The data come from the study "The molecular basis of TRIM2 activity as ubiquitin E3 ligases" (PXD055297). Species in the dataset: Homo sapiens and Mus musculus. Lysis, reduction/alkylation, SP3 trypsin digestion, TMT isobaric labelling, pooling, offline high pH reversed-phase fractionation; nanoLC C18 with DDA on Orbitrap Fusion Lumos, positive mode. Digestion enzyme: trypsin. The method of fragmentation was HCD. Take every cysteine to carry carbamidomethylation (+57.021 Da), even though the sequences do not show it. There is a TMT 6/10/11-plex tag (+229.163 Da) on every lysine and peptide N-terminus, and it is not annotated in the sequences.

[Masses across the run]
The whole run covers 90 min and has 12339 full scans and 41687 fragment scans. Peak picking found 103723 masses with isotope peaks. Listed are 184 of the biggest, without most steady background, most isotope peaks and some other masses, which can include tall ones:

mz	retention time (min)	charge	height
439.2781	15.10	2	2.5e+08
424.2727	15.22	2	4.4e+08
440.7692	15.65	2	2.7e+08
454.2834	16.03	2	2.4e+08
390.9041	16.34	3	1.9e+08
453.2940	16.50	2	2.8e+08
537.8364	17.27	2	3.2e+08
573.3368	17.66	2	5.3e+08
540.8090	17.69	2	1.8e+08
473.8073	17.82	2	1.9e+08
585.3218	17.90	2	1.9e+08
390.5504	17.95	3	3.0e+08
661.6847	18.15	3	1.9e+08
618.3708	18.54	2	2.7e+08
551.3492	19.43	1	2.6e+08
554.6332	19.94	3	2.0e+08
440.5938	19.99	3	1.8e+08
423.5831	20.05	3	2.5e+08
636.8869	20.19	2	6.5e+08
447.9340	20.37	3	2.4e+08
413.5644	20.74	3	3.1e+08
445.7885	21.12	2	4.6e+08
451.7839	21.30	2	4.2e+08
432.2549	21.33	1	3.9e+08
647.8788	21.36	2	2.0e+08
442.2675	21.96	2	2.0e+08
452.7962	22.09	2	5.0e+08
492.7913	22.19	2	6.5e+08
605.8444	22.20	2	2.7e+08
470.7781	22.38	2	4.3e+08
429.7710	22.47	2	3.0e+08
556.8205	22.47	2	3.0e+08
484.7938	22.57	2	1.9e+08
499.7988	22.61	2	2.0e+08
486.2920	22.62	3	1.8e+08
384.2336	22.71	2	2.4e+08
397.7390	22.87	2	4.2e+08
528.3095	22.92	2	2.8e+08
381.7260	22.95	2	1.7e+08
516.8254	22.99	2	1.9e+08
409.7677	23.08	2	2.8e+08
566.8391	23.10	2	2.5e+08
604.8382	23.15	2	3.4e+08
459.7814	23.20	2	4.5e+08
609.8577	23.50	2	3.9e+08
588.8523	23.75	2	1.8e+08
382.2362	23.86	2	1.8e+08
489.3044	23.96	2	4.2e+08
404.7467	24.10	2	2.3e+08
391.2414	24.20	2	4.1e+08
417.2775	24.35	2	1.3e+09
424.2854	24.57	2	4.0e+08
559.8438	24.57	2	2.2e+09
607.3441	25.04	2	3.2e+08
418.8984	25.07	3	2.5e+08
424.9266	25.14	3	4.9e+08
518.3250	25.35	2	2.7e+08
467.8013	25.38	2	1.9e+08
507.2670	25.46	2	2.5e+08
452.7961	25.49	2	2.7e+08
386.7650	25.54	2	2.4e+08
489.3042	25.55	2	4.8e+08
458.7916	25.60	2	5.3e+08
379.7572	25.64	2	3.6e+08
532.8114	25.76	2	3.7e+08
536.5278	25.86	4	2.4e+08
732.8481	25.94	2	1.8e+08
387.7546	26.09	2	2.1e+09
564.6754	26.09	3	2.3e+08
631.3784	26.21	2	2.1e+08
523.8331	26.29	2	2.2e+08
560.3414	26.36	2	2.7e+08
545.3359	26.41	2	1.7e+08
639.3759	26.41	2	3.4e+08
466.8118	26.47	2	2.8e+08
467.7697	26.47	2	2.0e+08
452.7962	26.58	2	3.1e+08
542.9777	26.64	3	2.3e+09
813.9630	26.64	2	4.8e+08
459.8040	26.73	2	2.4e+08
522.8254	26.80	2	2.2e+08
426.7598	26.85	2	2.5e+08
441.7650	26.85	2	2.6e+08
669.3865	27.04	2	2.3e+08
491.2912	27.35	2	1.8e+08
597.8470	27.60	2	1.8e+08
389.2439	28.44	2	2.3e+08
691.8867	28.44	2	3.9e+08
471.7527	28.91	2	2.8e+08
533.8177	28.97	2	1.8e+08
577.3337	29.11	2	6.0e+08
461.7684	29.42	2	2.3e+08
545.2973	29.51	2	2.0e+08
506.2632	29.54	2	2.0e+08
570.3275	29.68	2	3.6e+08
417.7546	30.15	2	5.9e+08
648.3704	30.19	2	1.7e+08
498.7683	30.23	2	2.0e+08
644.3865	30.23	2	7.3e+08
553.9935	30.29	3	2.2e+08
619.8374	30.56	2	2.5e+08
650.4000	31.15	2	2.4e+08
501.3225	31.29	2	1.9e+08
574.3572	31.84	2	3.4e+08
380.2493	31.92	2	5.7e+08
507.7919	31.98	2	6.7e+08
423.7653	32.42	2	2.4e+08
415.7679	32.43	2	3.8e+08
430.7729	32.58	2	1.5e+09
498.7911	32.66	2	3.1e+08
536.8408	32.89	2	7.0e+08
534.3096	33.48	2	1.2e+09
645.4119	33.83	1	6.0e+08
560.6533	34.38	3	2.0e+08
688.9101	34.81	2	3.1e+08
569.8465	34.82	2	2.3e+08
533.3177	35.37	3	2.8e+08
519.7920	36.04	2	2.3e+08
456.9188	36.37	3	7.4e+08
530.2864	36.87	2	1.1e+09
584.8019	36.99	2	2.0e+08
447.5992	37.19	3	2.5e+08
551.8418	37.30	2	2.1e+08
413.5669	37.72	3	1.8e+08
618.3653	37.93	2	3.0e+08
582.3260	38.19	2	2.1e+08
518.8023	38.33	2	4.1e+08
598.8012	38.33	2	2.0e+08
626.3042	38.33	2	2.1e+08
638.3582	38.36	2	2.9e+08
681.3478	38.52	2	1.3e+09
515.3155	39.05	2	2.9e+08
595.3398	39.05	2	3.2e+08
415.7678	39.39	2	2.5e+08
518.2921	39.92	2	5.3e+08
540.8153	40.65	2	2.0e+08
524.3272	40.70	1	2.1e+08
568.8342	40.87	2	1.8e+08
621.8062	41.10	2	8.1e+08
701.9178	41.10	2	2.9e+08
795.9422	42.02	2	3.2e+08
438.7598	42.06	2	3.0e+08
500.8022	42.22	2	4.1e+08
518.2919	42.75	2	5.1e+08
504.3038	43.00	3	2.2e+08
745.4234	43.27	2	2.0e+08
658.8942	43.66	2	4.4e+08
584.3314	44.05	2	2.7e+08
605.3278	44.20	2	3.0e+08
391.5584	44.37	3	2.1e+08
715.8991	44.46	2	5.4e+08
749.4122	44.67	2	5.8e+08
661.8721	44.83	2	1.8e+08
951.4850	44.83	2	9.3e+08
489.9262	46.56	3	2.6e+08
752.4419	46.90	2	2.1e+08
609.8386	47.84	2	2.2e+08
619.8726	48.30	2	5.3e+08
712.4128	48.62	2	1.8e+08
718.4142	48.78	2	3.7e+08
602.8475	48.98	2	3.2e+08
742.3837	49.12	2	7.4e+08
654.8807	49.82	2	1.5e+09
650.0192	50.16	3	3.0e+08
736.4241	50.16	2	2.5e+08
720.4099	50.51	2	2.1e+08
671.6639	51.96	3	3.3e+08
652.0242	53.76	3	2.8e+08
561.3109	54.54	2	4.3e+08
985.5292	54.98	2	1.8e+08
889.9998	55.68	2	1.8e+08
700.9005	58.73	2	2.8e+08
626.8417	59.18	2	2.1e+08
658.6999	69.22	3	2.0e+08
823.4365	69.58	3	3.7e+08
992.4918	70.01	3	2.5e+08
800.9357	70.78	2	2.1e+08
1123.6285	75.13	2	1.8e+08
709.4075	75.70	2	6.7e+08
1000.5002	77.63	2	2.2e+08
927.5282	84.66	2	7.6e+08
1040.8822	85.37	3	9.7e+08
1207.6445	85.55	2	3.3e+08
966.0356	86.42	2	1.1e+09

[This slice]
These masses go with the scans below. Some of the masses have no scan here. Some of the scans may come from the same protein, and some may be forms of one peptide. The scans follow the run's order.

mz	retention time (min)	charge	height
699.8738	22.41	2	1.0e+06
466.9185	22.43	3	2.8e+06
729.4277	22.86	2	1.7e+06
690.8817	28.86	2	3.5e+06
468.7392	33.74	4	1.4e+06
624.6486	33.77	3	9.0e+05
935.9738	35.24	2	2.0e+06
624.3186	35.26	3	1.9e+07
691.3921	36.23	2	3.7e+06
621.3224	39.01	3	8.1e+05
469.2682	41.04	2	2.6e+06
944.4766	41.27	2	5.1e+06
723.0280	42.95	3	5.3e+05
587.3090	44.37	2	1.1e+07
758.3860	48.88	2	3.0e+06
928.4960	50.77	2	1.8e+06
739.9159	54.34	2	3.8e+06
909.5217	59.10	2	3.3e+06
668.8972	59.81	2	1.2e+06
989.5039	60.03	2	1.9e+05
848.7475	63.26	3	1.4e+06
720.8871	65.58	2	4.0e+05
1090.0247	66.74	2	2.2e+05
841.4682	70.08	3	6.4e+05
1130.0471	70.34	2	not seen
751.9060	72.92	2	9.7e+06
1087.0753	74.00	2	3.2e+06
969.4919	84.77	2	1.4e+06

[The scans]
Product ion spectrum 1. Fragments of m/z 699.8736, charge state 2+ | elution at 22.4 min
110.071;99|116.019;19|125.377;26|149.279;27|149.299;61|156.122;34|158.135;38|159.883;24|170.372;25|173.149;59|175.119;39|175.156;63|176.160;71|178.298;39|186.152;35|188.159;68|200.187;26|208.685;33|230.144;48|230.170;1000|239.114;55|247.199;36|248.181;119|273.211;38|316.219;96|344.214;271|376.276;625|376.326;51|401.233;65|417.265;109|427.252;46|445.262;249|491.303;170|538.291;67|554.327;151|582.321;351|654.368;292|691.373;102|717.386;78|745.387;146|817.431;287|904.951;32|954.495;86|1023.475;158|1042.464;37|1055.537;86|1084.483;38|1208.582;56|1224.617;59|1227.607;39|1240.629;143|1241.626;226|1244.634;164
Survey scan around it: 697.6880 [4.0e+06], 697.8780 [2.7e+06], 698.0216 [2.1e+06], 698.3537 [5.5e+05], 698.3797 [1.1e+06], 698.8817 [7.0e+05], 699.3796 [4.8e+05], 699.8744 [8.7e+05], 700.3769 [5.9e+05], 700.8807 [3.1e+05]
Peak identities:
- y_1, 376.276
- y_2, 491.303
- y_3, 654.368
- y_4, 817.431
- y_5, 954.495
- y_6, 1055.537
- b_1, 344.214
- b_2, 445.262
- b_3, 582.321
- b_4, 745.387
- b_6, 1023.475
- b_2-H2O, 427.252
- a_1, 316.219
- a_2, 417.265
- a_3, 554.327
- a_4, 717.386
- internal TH, 239.114
- H immonium, 110.071
- cleaved tag, 230.170
Best candidate: NTHYYDK
Est. probability: 99%
Protein: Transmembrane protein 39B (Tmem39b, Q810L4)

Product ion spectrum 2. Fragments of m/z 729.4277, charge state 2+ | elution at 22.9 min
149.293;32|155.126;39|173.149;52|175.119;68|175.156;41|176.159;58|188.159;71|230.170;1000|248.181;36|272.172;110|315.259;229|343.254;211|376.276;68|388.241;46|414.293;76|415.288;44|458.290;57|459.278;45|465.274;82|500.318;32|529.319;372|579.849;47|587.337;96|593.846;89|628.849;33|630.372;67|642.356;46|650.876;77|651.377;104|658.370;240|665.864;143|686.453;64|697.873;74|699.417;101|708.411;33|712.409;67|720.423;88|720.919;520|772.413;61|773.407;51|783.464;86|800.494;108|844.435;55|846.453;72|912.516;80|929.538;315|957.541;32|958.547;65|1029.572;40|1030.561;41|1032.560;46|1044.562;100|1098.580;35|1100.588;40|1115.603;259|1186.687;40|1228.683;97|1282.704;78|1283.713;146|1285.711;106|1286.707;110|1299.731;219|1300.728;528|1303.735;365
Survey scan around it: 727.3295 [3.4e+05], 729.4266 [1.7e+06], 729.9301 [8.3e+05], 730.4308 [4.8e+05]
Peak identities:
- y_1, 175.119
- y_2, 272.172
- y_4, 686.453
- y_5, 800.494
- y_6, 929.538
- y_6²⁺, 465.274
- y_7, 1044.562
- y_8, 1115.603
- b_1, 343.254
- b_2, 414.293
- b_3, 529.319
- b_4, 658.370
- b_5, 772.413
- b_7, 1186.687
- b_7²⁺, 593.846
- y_5-NH3, 783.464
- y_6-NH3, 912.516
- y_8-NH3, 1098.580
- a_1, 315.259
- precursor-H2O²⁺, 720.423
- precursor-NH3²⁺, 720.919
- internal GK, 415.288
- cleaved tag, 230.170
Best candidate: IADENGKPR
Est. probability: 99%
Protein: Dystroglycan 1 (Dag1, Q62165)

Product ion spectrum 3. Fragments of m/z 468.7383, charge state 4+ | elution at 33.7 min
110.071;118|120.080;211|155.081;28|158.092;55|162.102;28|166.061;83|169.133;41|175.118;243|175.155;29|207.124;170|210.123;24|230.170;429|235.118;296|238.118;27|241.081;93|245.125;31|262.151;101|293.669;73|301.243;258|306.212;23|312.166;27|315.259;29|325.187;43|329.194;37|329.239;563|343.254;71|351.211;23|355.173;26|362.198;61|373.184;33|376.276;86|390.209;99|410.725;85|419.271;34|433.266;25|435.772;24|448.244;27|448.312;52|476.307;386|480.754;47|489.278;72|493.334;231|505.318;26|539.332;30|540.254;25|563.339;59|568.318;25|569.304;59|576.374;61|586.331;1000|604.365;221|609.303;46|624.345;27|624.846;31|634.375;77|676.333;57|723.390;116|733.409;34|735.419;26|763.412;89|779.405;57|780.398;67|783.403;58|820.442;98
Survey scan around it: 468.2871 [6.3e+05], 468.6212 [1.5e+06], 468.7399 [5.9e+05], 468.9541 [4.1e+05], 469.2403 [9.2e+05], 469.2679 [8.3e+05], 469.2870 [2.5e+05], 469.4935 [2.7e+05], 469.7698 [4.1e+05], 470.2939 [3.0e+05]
Peak identities:
- y_1, 175.118
- y_2, 262.151
- y_3, 390.209
- y_4, 489.278
- y_5, 586.331
- y_5²⁺, 293.669
- y_6, 723.390
- y_6²⁺, 362.198
- y_7, 820.442
- y_7²⁺, 410.725
- b_1, 329.239
- b_2, 476.307
- b_3, 604.365
- b_4, 733.409
- y_1-NH3, 158.092
- y_2-NH3, 245.125
- y_3-NH3, 373.184
- y_5-H2O, 568.318
- y_5-NH3, 569.304
- y_9-H2O²⁺, 480.754
- a_1, 301.243
- a_2, 448.312
- a_3, 576.374
- internal PH-CO, 207.124
- internal PH, 235.118
- internal PVQ, 325.187
- H immonium, 110.071
- F immonium, 120.080
- cleaved tag, 230.170
Best candidate: VFQECGTPHPVQSR with an M+1 precursor
Est. probability: 90%
Protein: Glypican-2 (Gpc2, Q8BKV1)

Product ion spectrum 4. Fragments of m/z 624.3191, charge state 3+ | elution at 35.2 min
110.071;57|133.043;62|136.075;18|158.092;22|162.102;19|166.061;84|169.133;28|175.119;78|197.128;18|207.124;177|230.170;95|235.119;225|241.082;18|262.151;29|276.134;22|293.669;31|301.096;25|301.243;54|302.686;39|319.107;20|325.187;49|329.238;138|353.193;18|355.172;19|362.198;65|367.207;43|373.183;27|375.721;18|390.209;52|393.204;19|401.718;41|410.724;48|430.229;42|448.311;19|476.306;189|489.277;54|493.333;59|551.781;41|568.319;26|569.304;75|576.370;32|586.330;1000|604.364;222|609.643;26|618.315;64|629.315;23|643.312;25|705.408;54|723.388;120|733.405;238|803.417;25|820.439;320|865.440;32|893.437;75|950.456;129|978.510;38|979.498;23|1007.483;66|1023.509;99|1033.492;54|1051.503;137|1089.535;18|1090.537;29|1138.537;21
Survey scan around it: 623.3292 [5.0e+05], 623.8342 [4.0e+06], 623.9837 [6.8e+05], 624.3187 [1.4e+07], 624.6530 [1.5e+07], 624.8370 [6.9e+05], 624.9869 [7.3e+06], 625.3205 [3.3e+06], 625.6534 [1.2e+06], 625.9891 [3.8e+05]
Peak identities:
- y_1, 175.119
- y_2, 262.151
- y_3, 390.209
- y_4, 489.277
- y_5, 586.330
- y_5²⁺, 293.669
- y_6, 723.388
- y_6²⁺, 362.198
- y_7, 820.439
- y_7²⁺, 410.724
- y_9, 978.510
- y_10, 1138.537
- b_1, 329.238
- b_2, 476.306
- b_3, 604.364
- b_4, 733.405
- b_5, 893.437
- b_6, 950.456
- b_7, 1051.503
- b_9²⁺, 643.312
- y_1-NH3, 158.092
- y_3-NH3, 373.183
- y_5-H2O, 568.319
- y_5-NH3, 569.304
- y_6-H2O²⁺, 353.193
- y_7-NH3, 803.417
- y_7-H2O²⁺, 401.718
- b_7-H2O, 1033.492
- a_1, 301.243
- a_2, 448.311
- a_3, 576.370
- a_4, 705.408
- a_5, 865.440
- a_7, 1023.509
- precursor-H2O³⁺, 618.315
- internal PV-CO, 169.133
- internal PV, 197.128
- internal PH-CO, 207.124
- internal PH, 235.119
- internal FQ, 276.134
- internal CGT-H2O, 301.096
- internal CGT, 319.107
- internal PVQ, 325.187
- H immonium, 110.071
- C(cam) immonium, 133.043
- cleaved tag, 230.170
Best candidate: VFQECGTPHPVQSR
Est. probability: 99%
Protein: Glypican-2 (Gpc2, Q8BKV1)

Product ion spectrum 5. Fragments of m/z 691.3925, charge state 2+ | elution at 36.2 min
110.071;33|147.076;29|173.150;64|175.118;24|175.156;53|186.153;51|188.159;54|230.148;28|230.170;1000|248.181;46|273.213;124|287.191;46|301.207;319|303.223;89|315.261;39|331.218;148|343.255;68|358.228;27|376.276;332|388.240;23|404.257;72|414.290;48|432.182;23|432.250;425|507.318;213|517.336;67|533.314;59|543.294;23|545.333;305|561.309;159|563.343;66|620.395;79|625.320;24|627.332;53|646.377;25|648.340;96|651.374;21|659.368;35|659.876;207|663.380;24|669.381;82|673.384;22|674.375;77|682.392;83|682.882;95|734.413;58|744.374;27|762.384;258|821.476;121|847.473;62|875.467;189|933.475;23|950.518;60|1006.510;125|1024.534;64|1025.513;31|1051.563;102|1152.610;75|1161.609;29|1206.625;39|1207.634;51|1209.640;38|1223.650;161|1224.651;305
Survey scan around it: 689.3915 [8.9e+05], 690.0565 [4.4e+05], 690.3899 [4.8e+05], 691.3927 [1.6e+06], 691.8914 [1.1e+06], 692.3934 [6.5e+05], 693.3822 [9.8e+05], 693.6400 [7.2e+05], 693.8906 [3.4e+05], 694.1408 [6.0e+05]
Peak identities:
- y_1, 376.276
- y_2, 507.318
- y_3, 620.395
- y_5, 821.476
- y_6, 950.518
- y_7, 1051.563
- b_1, 331.218
- b_3, 561.309
- b_4, 648.340
- b_5, 762.384
- b_6, 875.467
- b_7, 1006.510
- b_3-H2O, 543.294
- b_5-H2O, 744.374
- a_1, 303.223
- a_3, 533.314
- a_6, 847.473
- precursor-H2O²⁺, 682.392
- precursor-NH3²⁺, 682.882
- cleaved tag, 230.170
Best candidate: TTESNIMK
Est. probability: 99%
Protein: E3 ubiquitin-protein ligase DZIP3 (Dzip3, Q7TPV2)

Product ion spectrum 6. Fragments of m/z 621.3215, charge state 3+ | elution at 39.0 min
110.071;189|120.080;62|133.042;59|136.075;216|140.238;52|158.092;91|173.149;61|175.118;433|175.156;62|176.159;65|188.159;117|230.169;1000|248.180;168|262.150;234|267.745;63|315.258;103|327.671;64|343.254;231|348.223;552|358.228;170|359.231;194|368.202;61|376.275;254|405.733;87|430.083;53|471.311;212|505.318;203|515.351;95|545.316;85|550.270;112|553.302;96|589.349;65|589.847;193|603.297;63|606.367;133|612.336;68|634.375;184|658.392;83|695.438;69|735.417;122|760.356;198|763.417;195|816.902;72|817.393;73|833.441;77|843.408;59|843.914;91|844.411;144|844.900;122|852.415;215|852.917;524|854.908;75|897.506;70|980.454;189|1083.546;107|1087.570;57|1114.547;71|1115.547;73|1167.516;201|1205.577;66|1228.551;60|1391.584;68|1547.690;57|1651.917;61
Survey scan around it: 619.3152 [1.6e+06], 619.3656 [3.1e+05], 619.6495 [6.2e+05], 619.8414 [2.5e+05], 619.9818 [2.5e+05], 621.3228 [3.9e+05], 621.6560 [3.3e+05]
Peak identities:
- y_1, 175.118
- y_3, 695.438
- y_3²⁺, 348.223
- y_4²⁺, 405.733
- y_6²⁺, 550.270
- y_9²⁺, 760.356
- b_1, 343.254
- b_2, 471.311
- b_3, 634.375
- b_4, 763.417
- b_7, 1167.516
- y_1-NH3, 158.092
- y_2-NH3, 515.351
- a_1, 315.258
- a_4, 735.417
- C(cam) immonium, 133.042
- Y immonium, 136.075
- cleaved tag, 230.169
Best candidate: LQYECEDYKR
Est. probability: 99%
Protein: E3 ubiquitin-protein ligase DZIP3 (Dzip3, Q7TPV2)

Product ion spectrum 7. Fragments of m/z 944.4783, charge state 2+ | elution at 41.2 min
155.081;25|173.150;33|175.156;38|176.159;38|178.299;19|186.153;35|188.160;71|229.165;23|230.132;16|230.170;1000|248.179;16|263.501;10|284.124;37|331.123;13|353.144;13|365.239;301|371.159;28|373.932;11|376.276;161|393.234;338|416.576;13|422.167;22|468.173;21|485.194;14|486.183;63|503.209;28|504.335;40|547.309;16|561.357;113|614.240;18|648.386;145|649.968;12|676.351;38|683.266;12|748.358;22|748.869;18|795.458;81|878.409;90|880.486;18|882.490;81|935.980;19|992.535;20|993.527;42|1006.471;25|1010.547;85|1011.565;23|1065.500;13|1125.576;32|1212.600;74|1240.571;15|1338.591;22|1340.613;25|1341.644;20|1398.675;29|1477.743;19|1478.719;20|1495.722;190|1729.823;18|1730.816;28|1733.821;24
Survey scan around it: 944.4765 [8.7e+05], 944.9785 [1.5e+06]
Peak identities:
- y_1, 376.276
- y_2, 504.335
- y_3, 561.357
- y_4, 648.386
- y_5, 795.458
- y_6, 882.490
- y_7, 1010.547
- y_8, 1125.576
- y_9, 1212.600
- y_10, 1341.644
- y_11, 1398.675
- y_12, 1495.722
- b_1, 393.234
- b_3, 547.309
- b_4, 676.351
- b_6, 878.409
- b_7, 1006.471
- b_9, 1240.571
- y_7-H2O, 992.535
- y_7-NH3, 993.527
- a_1, 365.239
- internal PG, 155.081
- internal PGE, 284.124
- internal SDQ, 331.123
- internal PGES, 371.159
- internal PGESD, 486.183
- internal PGESDQ, 614.240
- cleaved tag, 230.170
Best candidate: YPGESDQSFSGQK
Est. probability: 99%
Protein: E3 ubiquitin-protein ligase DZIP3 (Dzip3, Q7TPV2)

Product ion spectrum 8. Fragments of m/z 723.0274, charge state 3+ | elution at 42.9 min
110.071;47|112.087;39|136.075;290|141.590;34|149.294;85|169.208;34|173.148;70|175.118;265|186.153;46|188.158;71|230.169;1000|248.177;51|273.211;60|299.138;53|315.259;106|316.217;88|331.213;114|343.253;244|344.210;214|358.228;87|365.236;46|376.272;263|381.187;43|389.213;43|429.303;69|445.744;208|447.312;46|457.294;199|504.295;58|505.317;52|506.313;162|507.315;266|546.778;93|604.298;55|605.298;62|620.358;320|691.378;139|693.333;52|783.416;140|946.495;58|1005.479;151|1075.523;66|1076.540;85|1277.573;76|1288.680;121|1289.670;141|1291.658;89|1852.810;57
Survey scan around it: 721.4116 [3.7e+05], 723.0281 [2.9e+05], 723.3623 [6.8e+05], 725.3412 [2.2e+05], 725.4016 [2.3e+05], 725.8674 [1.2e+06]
Peak identities:
- y_1, 175.118
- y_3²⁺, 331.213
- y_5²⁺, 445.744
- y_7²⁺, 546.778
- b_1, 344.210
- b_2, 457.294
- b_3, 620.358
- b_4, 783.416
- b_5, 946.495
- b_6, 1075.523
- b_8, 1277.573
- a_1, 316.217
- a_2, 429.303
- R-NH3 immonium, 112.087
- Y immonium, 136.075
- cleaved tag, 230.169
Best candidate: NLYYYESDNDKER
Est. probability: 99%
Protein: Ephrin type-A receptor 4 (Epha4, Q03137)

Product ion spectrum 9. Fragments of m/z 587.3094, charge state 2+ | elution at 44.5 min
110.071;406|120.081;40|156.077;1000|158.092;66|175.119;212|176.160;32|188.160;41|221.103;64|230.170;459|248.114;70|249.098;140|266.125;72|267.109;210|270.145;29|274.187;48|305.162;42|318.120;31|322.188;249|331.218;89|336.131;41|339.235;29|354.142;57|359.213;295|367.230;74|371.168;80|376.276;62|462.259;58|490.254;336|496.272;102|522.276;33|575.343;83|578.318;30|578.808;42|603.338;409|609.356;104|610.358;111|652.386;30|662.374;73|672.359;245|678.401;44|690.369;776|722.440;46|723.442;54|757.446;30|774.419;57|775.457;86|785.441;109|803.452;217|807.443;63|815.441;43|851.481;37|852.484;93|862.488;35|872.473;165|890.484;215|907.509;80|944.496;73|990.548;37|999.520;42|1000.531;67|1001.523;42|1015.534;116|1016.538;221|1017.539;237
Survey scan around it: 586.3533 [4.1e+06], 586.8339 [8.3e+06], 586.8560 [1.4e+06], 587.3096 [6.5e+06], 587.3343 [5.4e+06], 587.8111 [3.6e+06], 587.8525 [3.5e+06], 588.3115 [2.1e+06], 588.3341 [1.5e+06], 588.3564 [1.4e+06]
Peak identities:
- y_1, 156.077
- y_3, 371.168
- b_1, 359.213
- b_2, 490.254
- b_3, 603.338
- b_4, 690.369
- b_5, 803.452
- b_6, 890.484
- y_2-H2O, 266.125
- y_2-NH3, 267.109
- y_3-NH3, 354.142
- b_4-H2O, 672.359
- b_5-H2O, 785.441
- b_6-H2O, 872.473
- b_7-H2O, 1000.531
- b_7-NH3, 1001.523
- a_1, 331.218
- a_2, 462.259
- a_3, 575.343
- a_4, 662.374
- a_5, 775.457
- a_6, 862.488
- H immonium, 110.071
- cleaved tag, 230.170
Best candidate: EMLSISQH
Est. probability: 99%
Protein: Glypican-2 (Gpc2, Q8BKV1)

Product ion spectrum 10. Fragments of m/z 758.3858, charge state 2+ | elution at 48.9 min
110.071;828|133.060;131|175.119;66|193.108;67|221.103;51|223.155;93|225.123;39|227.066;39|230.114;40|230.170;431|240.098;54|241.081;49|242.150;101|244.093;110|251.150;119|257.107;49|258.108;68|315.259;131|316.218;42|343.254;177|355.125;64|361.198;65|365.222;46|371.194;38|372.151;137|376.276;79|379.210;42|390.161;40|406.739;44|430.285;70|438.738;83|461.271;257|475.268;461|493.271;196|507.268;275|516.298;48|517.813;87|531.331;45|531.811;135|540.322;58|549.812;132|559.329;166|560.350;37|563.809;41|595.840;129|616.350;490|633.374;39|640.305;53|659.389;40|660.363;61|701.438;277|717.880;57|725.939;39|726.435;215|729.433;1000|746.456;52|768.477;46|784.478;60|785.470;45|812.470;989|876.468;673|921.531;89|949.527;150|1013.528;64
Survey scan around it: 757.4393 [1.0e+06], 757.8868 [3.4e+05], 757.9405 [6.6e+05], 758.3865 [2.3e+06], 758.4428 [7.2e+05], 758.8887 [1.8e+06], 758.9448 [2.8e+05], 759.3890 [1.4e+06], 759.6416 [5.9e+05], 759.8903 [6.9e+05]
Peak identities:
- y_1, 133.060
- y_3, 390.161
- y_5, 640.305
- b_1, 343.254
- b_2, 430.285
- b_3, 559.329
- b_4, 616.350
- b_5, 729.433
- b_6, 876.468
- b_7, 1013.528
- b_7²⁺, 507.268
- b_8²⁺, 563.809
- y_2-H2O, 244.093
- y_3-H2O, 372.151
- b_6-CH4SO, 812.470
- b_7-CH4SO, 949.527
- a_1, 315.259
- a_3, 531.331
- a_5, 701.438
- internal HL-CO, 223.155
- internal QE-CO, 230.114
- internal QE-H2O, 240.098
- internal LQ, 242.150
- internal HL, 251.150
- internal QE, 258.108
- internal LQE, 371.194
- internal HLQ, 379.210
- H immonium, 110.071
- cleaved tag, 230.170
Best candidate: ISEGLM(ox)HLQEN
Est. probability: 99%
Protein: Glypican-2 (Gpc2, Q8BKV1)

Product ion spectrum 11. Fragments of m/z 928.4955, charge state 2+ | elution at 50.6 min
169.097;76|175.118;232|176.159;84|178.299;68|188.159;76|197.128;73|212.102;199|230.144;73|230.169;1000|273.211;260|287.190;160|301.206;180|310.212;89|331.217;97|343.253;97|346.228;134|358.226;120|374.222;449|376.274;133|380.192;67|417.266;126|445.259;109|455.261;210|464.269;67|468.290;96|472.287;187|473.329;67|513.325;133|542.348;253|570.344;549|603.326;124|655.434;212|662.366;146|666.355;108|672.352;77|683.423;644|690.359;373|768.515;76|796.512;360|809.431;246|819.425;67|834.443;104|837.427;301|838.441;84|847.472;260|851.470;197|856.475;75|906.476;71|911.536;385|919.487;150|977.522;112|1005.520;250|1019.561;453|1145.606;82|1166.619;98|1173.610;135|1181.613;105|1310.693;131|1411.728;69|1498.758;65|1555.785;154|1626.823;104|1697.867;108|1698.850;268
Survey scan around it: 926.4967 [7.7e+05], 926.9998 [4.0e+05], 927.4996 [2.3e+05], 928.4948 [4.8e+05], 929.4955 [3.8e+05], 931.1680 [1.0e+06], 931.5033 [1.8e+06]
Peak identities:
- y_1, 175.118
- y_4, 472.287
- y_8, 851.470
- y_10, 1019.561
- y_11, 1166.619
- y_14, 1411.728
- y_15, 1498.758
- y_16, 1555.785
- b_1, 301.206
- b_2, 358.226
- b_3, 445.259
- b_5, 603.326
- b_6, 690.359
- b_7, 837.427
- b_9, 1005.520
- b_11, 1173.610
- y_4-NH3, 455.261
- y_6-NH3, 666.355
- y_8-NH3, 834.443
- b_6-H2O, 672.352
- a_1, 273.211
- a_3, 417.266
- a_6, 662.366
- a_7, 809.431
- a_9, 977.522
- a_11, 1145.606
- precursor-H2O²⁺, 919.487
- internal PAPN, 380.192
- cleaved tag, 230.169
Best candidate: AGSTGSFPAPAPNPSLR
Est. probability: 99%
Protein: SURP and G-patch domain-containing protein 1 (Sugp1, Q8CH02)

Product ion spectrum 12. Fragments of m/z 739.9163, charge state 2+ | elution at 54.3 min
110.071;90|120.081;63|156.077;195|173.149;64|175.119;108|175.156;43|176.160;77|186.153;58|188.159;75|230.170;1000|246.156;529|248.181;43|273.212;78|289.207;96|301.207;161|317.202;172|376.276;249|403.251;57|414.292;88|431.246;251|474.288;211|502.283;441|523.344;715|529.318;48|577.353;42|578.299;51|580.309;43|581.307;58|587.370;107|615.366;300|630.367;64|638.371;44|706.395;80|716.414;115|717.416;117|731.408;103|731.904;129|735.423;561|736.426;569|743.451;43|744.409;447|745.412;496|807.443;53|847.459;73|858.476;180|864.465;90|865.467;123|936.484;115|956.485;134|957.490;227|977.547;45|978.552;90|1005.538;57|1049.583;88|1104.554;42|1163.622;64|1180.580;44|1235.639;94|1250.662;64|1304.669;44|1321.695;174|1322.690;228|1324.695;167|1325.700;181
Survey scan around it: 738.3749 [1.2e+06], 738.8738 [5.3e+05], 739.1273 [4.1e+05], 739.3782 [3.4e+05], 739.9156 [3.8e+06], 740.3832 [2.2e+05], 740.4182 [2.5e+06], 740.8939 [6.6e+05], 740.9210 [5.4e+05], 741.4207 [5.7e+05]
Peak identities:
- y_1, 376.276
- y_2, 523.344
- y_3, 638.371
- y_4, 735.423
- y_5, 864.465
- y_6, 977.547
- b_1, 317.202
- b_2, 431.246
- b_3, 502.283
- b_4, 615.366
- b_5, 744.409
- b_7, 956.485
- y_4-H2O, 717.416
- a_1, 289.207
- a_2, 403.251
- a_3, 474.288
- a_4, 587.370
- a_5, 716.414
- precursor-NH3²⁺, 731.408
- F immonium, 120.081
- cleaved tag, 230.170
- precursor-NH3²⁺ iso1, 731.904
Best candidate: SNALEPDFK
Est. probability: 99%
Protein: Dystroglycan 1 (Dag1, Q62165)

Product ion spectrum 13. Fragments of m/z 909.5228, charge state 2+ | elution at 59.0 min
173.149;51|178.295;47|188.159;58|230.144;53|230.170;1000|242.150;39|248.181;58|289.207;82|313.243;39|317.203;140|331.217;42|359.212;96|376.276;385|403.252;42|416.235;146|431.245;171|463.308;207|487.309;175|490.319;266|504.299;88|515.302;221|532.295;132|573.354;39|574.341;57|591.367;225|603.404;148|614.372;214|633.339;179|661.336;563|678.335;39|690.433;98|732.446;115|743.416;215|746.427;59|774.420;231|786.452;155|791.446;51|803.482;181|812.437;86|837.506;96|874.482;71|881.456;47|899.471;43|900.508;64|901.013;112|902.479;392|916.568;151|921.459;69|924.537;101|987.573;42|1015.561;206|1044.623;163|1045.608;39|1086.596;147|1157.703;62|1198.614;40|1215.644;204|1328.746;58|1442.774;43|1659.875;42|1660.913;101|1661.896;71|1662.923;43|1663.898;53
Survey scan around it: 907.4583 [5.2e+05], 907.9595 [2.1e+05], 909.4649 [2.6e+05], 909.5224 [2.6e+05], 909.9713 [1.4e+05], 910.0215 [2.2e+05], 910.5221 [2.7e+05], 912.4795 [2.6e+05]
Peak identities:
- y_1, 376.276
- y_2, 490.319
- y_3, 603.404
- y_4, 732.446
- y_5, 803.482
- y_6, 916.568
- y_7, 1044.623
- y_8, 1157.703
- b_1, 317.203
- b_2, 431.245
- b_3, 532.295
- b_4, 661.336
- b_5, 774.420
- b_6, 902.479
- b_7, 1015.561
- b_8, 1086.596
- b_9, 1215.644
- b_11, 1442.774
- y_5-NH3, 786.452
- b_9-NH3, 1198.614
- a_1, 289.207
- a_2, 403.252
- a_3, 504.299
- a_4, 633.339
- a_5, 746.427
- a_6, 874.482
- a_7, 987.573
- precursor-H2O²⁺, 900.508
- precursor-NH3²⁺, 901.013
- internal IQ, 242.150
- cleaved tag, 230.170
Best candidate: SNTEIQLAEINK
Est. probability: 99%
Protein: E3 ubiquitin-protein ligase DZIP3 (Dzip3, Q7TPV2)

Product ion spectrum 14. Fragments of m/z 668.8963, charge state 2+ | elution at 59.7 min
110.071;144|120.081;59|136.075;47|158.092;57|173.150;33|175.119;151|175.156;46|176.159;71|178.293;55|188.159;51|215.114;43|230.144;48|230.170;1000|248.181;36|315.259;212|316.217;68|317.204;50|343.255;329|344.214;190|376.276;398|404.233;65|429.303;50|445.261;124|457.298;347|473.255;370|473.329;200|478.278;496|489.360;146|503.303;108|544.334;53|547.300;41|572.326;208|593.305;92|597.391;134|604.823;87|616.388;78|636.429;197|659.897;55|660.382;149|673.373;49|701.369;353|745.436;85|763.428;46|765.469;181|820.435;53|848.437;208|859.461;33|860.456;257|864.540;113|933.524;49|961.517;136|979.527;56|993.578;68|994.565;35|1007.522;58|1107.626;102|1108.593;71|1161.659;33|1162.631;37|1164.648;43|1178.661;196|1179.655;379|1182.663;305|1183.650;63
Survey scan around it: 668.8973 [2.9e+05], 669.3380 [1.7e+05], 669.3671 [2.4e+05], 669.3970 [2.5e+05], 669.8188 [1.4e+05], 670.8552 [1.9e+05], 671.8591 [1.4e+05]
Peak identities:
- y_1, 376.276
- y_2, 489.360
- y_3, 636.429
- y_4, 765.469
- y_5, 864.540
- y_6, 993.578
- b_1, 344.214
- b_2, 473.255
- b_3, 572.326
- b_4, 701.369
- b_5, 848.437
- b_6, 961.517
- a_1, 316.217
- a_2, 445.261
- a_3, 544.334
- a_4, 673.373
- a_5, 820.435
- a_6, 933.524
- precursor-H2O²⁺, 659.897
- precursor-NH3²⁺, 660.382
- F immonium, 120.081
- cleaved tag, 230.170
Best candidate: NEVEFLK
Est. probability: 99%
Protein: Transmembrane protein 39B (Tmem39b, Q810L4)

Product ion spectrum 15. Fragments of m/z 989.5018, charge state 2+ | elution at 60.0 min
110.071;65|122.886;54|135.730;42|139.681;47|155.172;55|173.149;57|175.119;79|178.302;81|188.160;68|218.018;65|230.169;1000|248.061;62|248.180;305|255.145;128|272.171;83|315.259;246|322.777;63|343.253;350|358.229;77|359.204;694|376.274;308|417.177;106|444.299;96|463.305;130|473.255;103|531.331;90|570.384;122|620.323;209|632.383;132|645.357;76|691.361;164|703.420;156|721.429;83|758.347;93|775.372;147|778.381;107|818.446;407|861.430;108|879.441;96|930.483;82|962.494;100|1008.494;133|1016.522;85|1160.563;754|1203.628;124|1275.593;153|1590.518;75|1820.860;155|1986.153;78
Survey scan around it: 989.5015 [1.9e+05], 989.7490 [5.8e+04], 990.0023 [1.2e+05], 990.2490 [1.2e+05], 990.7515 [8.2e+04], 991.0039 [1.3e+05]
Peak identities:
- y_1, 175.119
- y_2, 272.171
- y_3, 359.204
- y_7, 775.372
- y_9, 1016.522
- y_11, 1160.563
- y_12, 1275.593
- b_1, 343.253
- b_2, 444.299
- b_3, 531.331
- b_4, 632.383
- b_5, 703.420
- b_6, 818.446
- b_8, 962.494
- b_10, 1203.628
- y_2-NH3, 255.145
- y_7-NH3, 758.347
- a_1, 315.259
- internal PFGD, 417.177
- cleaved tag, 230.169
Best candidate: LTSTADGSLQPFGDSPR
Est. probability: 99%
Protein: Glypican-2 (Gpc2, Q8BKV1)

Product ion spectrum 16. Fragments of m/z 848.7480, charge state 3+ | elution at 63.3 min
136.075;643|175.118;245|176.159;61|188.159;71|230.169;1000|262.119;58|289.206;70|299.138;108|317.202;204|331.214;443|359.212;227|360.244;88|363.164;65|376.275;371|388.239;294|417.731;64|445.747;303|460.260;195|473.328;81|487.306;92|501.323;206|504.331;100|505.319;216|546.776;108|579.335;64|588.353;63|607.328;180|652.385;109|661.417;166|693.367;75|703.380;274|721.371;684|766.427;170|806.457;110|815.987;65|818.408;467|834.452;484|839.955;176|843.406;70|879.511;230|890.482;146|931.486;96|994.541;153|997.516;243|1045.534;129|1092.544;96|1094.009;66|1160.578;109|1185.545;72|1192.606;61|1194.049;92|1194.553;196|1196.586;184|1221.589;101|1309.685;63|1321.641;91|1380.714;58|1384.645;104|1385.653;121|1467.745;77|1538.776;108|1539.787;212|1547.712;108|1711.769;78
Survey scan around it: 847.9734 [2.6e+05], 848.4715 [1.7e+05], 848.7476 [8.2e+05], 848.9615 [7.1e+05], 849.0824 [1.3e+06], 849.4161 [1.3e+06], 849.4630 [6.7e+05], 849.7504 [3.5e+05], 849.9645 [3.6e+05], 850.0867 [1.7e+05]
Against scan 8, this peptide measures about 377.16 Da heavier. The peaks in common include that scan's y_1, y_3²⁺, y_5²⁺ and y_7²⁺. Moved by the same mass: scan 8's b_1 to 721.371 (b_4 here), b_2 to 834.452 (b_5 here), b_3 to 997.516 (b_6 here), b_4 to 1160.578 (b_7 here).
Peak identities:
- y_1, 175.118
- y_3, 661.417
- y_3²⁺, 331.214
- y_5, 890.482
- y_5²⁺, 445.747
- y_7, 1092.544
- y_7²⁺, 546.776
- y_8, 1221.589
- y_9, 1384.645
- y_10, 1547.712
- b_1, 359.212
- b_2, 460.260
- b_3, 607.328
- b_4, 721.371
- b_5, 834.452
- b_6, 997.516
- b_7, 1160.578
- a_3, 579.335
- a_5, 806.457
- internal FN, 262.119
- internal TFN, 363.164
- internal KE, 487.306
- Y immonium, 136.075
- cleaved tag, 230.169
- y_9 iso1, 1385.653
Best candidate: ETFNLYYYESDNDKER
Est. probability: 99%
Protein: Ephrin type-A receptor 4 (Epha4, Q03137)
Probable second peptide in the scan: SALSDDINFEK/2 at m/z 848.96, with y_1 376.275, b_2 388.239, b_3 501.323, y_2 505.319, b_4 588.353, y_3 652.385, b_5 703.380, y_4 766.427, b_6 818.408, y_5 879.511, b_7 931.486, y_6 994.541, b_8 1045.534, b_9 1192.606, y_9 1309.685, b_10 1321.641, y_10 1380.714

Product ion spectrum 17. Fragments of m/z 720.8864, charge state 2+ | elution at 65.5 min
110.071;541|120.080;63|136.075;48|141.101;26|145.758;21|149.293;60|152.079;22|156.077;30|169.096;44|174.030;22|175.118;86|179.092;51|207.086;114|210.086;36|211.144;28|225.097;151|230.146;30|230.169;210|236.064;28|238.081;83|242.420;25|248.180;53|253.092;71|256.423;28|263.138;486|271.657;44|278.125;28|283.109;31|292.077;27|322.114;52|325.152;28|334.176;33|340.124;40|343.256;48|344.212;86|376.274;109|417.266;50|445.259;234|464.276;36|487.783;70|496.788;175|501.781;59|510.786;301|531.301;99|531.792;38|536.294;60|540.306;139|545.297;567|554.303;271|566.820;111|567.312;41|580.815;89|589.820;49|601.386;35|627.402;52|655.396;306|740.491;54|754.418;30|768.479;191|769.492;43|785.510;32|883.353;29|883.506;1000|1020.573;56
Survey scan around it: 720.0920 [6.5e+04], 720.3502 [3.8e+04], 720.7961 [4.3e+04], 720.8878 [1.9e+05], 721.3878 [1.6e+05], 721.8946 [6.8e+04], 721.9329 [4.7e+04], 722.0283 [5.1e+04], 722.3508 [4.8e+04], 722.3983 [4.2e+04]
Peak identities:
- y_2, 263.138
- y_3, 334.176
- b_1, 344.212
- b_2, 445.259
- b_4, 655.396
- b_5, 768.479
- b_6, 883.506
- b_7, 1020.573
- b_7²⁺, 510.786
- b_8²⁺, 554.303
- b_9²⁺, 589.820
- b_7-H2O²⁺, 501.781
- b_8-H2O²⁺, 545.297
- b_9-H2O²⁺, 580.815
- a_2, 417.266
- a_4, 627.402
- internal AP-CO, 141.101
- internal AP, 169.096
- internal HS-H2O, 207.086
- internal PL, 211.144
- internal HS, 225.097
- internal DH, 253.092
- internal DHS-H2O, 322.114
- internal DHS, 340.124
- H immonium, 110.071
- F immonium, 120.080
- cleaved tag, 230.169
Best candidate: NTPLLDHSAPF
Est. probability: 99%
Protein: Protein phosphatase 1 regulatory subunit 37 (Ppp1r37, Q8BKR5)

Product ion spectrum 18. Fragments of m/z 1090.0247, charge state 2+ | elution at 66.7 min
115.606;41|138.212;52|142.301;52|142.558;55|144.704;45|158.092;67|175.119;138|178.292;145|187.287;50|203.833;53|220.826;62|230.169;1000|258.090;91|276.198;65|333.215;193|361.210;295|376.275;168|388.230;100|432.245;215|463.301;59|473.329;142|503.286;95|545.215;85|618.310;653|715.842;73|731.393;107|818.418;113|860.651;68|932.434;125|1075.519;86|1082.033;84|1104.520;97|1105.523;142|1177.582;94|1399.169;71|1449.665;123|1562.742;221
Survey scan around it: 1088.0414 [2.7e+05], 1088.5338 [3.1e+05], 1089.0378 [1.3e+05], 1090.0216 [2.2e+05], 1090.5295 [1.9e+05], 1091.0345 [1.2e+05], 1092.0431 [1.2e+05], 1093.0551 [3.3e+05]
Peak identities:
- y_1, 175.119
- y_4, 388.230
- y_8, 932.434
- y_10, 1104.520
- b_1, 361.210
- b_2, 432.245
- b_3, 503.286
- b_4, 618.310
- b_5, 731.393
- b_6, 818.418
- b_8, 1075.519
- y_1-NH3, 158.092
- a_1, 333.215
- internal PC, 258.090
- internal PCWT, 545.215
- cleaved tag, 230.169
Best candidate: MAADLSQETAPCWTGVGR
Est. probability: 99%
Protein: Glypican-2 (Gpc2, Q8BKV1)

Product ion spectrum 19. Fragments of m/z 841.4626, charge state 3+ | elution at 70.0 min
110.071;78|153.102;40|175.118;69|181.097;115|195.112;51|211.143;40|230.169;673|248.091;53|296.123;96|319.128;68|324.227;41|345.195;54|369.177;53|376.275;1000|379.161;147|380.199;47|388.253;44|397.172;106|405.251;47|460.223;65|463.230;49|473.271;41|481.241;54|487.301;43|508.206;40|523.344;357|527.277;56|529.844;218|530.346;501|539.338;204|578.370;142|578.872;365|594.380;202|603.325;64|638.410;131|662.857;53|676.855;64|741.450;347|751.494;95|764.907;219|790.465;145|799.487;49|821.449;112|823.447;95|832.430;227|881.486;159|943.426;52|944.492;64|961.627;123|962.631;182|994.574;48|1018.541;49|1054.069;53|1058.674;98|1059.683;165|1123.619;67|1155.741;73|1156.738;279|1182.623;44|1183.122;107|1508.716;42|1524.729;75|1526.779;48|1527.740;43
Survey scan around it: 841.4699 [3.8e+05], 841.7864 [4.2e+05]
Peak identities:
- y_1, 175.118
- y_4, 487.301
- y_8, 881.486
- y_9, 994.574
- y_10, 1123.619
- y_12²⁺, 790.465
- y_17²⁺, 1054.069
- b_2, 473.271
- b_6, 943.426
- b_9²⁺, 764.907
- b_10²⁺, 821.449
- b_14²⁺, 1018.541
- y_11-NH3²⁺, 603.325
- a_1, 388.253
- cleaved tag, 230.169
Best candidate: WGPEEDKVELPPAELAQR
Est. probability: 90%
Protein: SURP and G-patch domain-containing protein 1 (Sugp1, Q8CH02)

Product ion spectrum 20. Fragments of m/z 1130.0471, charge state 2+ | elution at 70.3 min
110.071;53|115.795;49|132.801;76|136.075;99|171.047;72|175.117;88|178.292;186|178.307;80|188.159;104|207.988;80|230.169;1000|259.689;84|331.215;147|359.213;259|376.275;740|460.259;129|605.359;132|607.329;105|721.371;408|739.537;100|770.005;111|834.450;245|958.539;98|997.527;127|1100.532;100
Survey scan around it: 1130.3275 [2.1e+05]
Compared with scan 16, this peptide measures about 285.14 Da lighter. Shared peaks include scan 16's b_1, b_2, b_3, b_4, b_5 and b_6. Moved by the same mass: scan 16's y_3 to 376.275 (y_1 here).
Peak identities:
- y_1, 376.275
- b_1, 359.213
- b_2, 460.259
- b_3, 607.329
- b_4, 721.371
- b_5, 834.450
- b_6, 997.527
- a_1, 331.215
- Y immonium, 136.075
- cleaved tag, 230.169
Best candidate: ETFNLYYYESDNDK
Est. probability: 90%
Protein: Ephrin type-A receptor 4 (Epha4, Q03137)

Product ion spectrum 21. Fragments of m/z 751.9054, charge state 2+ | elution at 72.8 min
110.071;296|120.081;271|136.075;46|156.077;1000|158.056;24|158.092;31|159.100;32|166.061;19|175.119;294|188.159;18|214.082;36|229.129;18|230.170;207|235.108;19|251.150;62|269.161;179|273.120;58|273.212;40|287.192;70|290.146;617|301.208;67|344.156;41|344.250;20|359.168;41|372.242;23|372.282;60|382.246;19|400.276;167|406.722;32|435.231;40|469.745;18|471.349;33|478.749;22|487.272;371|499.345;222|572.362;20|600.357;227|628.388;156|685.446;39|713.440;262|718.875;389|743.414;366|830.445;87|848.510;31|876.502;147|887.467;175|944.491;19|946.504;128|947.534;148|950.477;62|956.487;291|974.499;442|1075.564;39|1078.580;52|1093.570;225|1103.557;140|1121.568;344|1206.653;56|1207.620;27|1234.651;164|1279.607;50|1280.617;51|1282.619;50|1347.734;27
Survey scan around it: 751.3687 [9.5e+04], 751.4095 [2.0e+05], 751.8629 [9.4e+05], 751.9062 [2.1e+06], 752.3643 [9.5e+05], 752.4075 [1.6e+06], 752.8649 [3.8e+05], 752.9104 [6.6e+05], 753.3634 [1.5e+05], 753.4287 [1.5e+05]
Peak identities:
- y_1, 156.077
- y_2, 269.161
- y_3, 382.246
- b_1, 287.192
- b_2, 400.276
- b_3, 499.345
- b_4, 628.388
- b_5, 743.414
- b_6, 830.445
- b_7, 887.467
- b_8, 974.499
- b_9, 1121.568
- b_10, 1234.651
- b_11, 1347.734
- y_2-H2O, 251.150
- b_8-H2O, 956.487
- a_2, 372.282
- a_3, 471.349
- a_8, 946.504
- a_9, 1093.570
- a_10, 1206.653
- internal SF, 235.108
- H immonium, 110.071
- F immonium, 120.081
- cleaved tag, 230.170
Best candidate: GLVEDSGSFLIH
Est. probability: 99%
Protein: Glypican-2 (Gpc2, Q8BKV1)

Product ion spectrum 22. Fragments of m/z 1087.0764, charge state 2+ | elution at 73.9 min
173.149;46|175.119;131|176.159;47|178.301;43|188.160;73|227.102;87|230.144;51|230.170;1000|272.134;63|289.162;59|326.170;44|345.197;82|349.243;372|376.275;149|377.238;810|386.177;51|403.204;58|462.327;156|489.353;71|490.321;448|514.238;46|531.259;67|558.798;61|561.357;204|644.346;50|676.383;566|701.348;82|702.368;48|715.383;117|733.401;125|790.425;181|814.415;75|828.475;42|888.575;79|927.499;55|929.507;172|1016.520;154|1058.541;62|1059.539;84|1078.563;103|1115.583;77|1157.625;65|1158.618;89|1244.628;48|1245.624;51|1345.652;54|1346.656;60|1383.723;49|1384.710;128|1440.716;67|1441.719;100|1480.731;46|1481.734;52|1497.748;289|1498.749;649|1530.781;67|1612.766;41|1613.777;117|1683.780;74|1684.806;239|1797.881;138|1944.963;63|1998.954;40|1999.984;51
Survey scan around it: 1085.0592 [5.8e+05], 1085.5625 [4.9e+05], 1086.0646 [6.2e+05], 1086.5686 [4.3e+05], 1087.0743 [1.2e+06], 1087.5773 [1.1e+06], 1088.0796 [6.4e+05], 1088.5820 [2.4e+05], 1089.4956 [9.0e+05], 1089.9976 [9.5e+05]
Peak identities:
- y_1, 175.119
- y_2, 289.162
- y_3, 403.204
- y_4, 531.259
- y_5, 644.346
- y_6, 715.383
- y_7, 828.475
- y_8, 929.507
- y_9, 1058.541
- y_10, 1157.625
- y_12, 1383.723
- y_13, 1440.716
- y_14, 1497.748
- y_15, 1612.766
- b_1, 377.238
- b_2, 490.321
- b_3, 561.357
- b_4, 676.383
- b_5, 733.401
- b_6, 790.425
- b_8, 1016.520
- b_9, 1115.583
- b_10, 1244.628
- y_2-NH3, 272.134
- y_3-NH3, 386.177
- y_4-NH3, 514.238
- y_14-NH3, 1480.731
- a_1, 349.243
- a_2, 462.327
- precursor-NH3²⁺, 1078.563
- internal PE, 227.102
- internal PEV, 326.170
- cleaved tag, 230.170
- y_10 iso1, 1158.618
- b_10 iso1, 1245.624
- y_13 iso1, 1441.719
- y_14-NH3 iso1, 1481.734
Best candidate: FIADGGPEVETIALQNNR
Est. probability: 99%
Protein: SURP and G-patch domain-containing protein 1 (Sugp1, Q8CH02)

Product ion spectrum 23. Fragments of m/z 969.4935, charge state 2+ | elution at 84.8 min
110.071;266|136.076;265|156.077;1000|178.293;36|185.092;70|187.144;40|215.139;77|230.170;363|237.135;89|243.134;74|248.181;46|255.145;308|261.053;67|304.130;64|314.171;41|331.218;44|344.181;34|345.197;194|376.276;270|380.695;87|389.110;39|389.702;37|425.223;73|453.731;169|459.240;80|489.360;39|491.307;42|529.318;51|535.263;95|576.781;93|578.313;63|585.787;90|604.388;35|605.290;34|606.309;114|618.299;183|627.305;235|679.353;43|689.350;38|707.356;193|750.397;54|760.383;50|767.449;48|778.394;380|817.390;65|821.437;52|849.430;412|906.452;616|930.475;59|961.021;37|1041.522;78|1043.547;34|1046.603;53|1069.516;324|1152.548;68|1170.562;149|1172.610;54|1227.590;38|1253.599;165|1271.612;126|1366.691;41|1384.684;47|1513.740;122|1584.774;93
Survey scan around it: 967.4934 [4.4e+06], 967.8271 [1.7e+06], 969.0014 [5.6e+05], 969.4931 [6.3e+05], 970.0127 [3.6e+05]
Peak identities:
- y_1, 156.077
- y_2, 255.145
- b_1, 345.197
- b_2, 459.240
- b_3, 606.309
- b_4, 707.356
- b_5, 778.394
- b_6, 849.430
- b_7, 906.452
- b_8, 1069.516
- b_9, 1170.562
- b_10, 1271.612
- b_11, 1384.684
- b_12, 1513.740
- b_13, 1584.774
- y_2-H2O, 237.135
- b_4-H2O, 689.350
- b_5-H2O, 760.383
- b_9-H2O, 1152.548
- b_10-H2O, 1253.599
- b_11-H2O, 1366.691
- a_3, 578.313
- a_5, 750.397
- a_6, 821.437
- a_8, 1041.522
- internal TL-CO, 187.144
- internal TL, 215.139
- internal LE, 243.134
- internal LEA, 314.171
- internal TLE, 344.181
- H immonium, 110.071
- Y immonium, 136.076
- cleaved tag, 230.170
Best candidate: DNFTAAGYTTLEAVVH
Est. probability: 99%
Protein: Ephrin type-A receptor 4 (Epha4, Q03137)

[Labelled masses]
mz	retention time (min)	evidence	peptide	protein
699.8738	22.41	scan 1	NTHYYDK	Tmem39b
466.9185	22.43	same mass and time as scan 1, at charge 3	NTHYYDK	Tmem39b
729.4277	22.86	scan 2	IADENGKPR	Dag1
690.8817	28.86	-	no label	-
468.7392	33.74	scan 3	VFQECGTPHPVQSR with an M+1 precursor	Gpc2
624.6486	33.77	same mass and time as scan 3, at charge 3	VFQECGTPHPVQSR with an M+1 precursor	Gpc2
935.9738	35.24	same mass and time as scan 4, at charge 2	VFQECGTPHPVQSR	Gpc2
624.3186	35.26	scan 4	VFQECGTPHPVQSR	Gpc2
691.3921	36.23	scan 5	TTESNIMK	Dzip3
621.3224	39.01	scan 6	LQYECEDYKR	Dzip3
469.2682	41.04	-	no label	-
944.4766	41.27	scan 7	YPGESDQSFSGQK	Dzip3
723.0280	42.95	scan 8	NLYYYESDNDKER	Epha4
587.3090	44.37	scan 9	EMLSISQH	Gpc2
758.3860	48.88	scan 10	ISEGLM(ox)HLQEN	Gpc2
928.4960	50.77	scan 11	AGSTGSFPAPAPNPSLR	Sugp1
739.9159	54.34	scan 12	SNALEPDFK	Dag1
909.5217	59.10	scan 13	SNTEIQLAEINK	Dzip3
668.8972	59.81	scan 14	NEVEFLK	Tmem39b
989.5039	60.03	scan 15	LTSTADGSLQPFGDSPR	Gpc2
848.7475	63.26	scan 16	ETFNLYYYESDNDKER	Epha4
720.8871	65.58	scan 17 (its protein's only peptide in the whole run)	NTPLLDHSAPF	Ppp1r37 (rests on one peptide)
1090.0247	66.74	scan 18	MAADLSQETAPCWTGVGR	Gpc2
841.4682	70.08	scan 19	WGPEEDKVELPPAELAQR	Sugp1
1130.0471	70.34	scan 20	ETFNLYYYESDNDK	Epha4
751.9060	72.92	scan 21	GLVEDSGSFLIH	Gpc2
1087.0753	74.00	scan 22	FIADGGPEVETIALQNNR	Sugp1
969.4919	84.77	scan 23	DNFTAAGYTTLEAVVH	Epha4

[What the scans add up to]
- Scans 1 and 14: 2 peptides of Transmembrane protein 39B (Tmem39b, Q810L4). These scans cover residues 273-279 and 310-316 of its 492 residues.
- Scans 2 and 12: 2 peptides of Dystroglycan 1 (Dag1, Q62165). These scans cover residues 679-687 and 691-699 of its 893 residues.
- Scans 3, 4, 9, 10, 15, 18 and 21: 6 peptides of Glypican-2 (Gpc2, Q8BKV1). These scans cover residues 87-98, 113-120, 195-211, 324-334, 342-355 and 418-435 of its 579 residues.
- Scans 5, 6, 7 and 13: 4 peptides of E3 ubiquitin-protein ligase DZIP3 (Dzip3, Q7TPV2). These scans cover residues 242-249, 301-313, 625-636 and 762-771 of its 1204 residues.
- Scans 8, 16, 20 and 23: 4 peptides of Ephrin type-A receptor 4 (Epha4, Q03137). These scans cover residues 120-135 and 930-945 of its 986 residues.
- Scans 11, 19 and 22: 3 peptides of SURP and G-patch domain-containing protein 1 (Sugp1, Q8CH02). These scans cover residues 269-286, 317-333 and 385-402 of its 643 residues.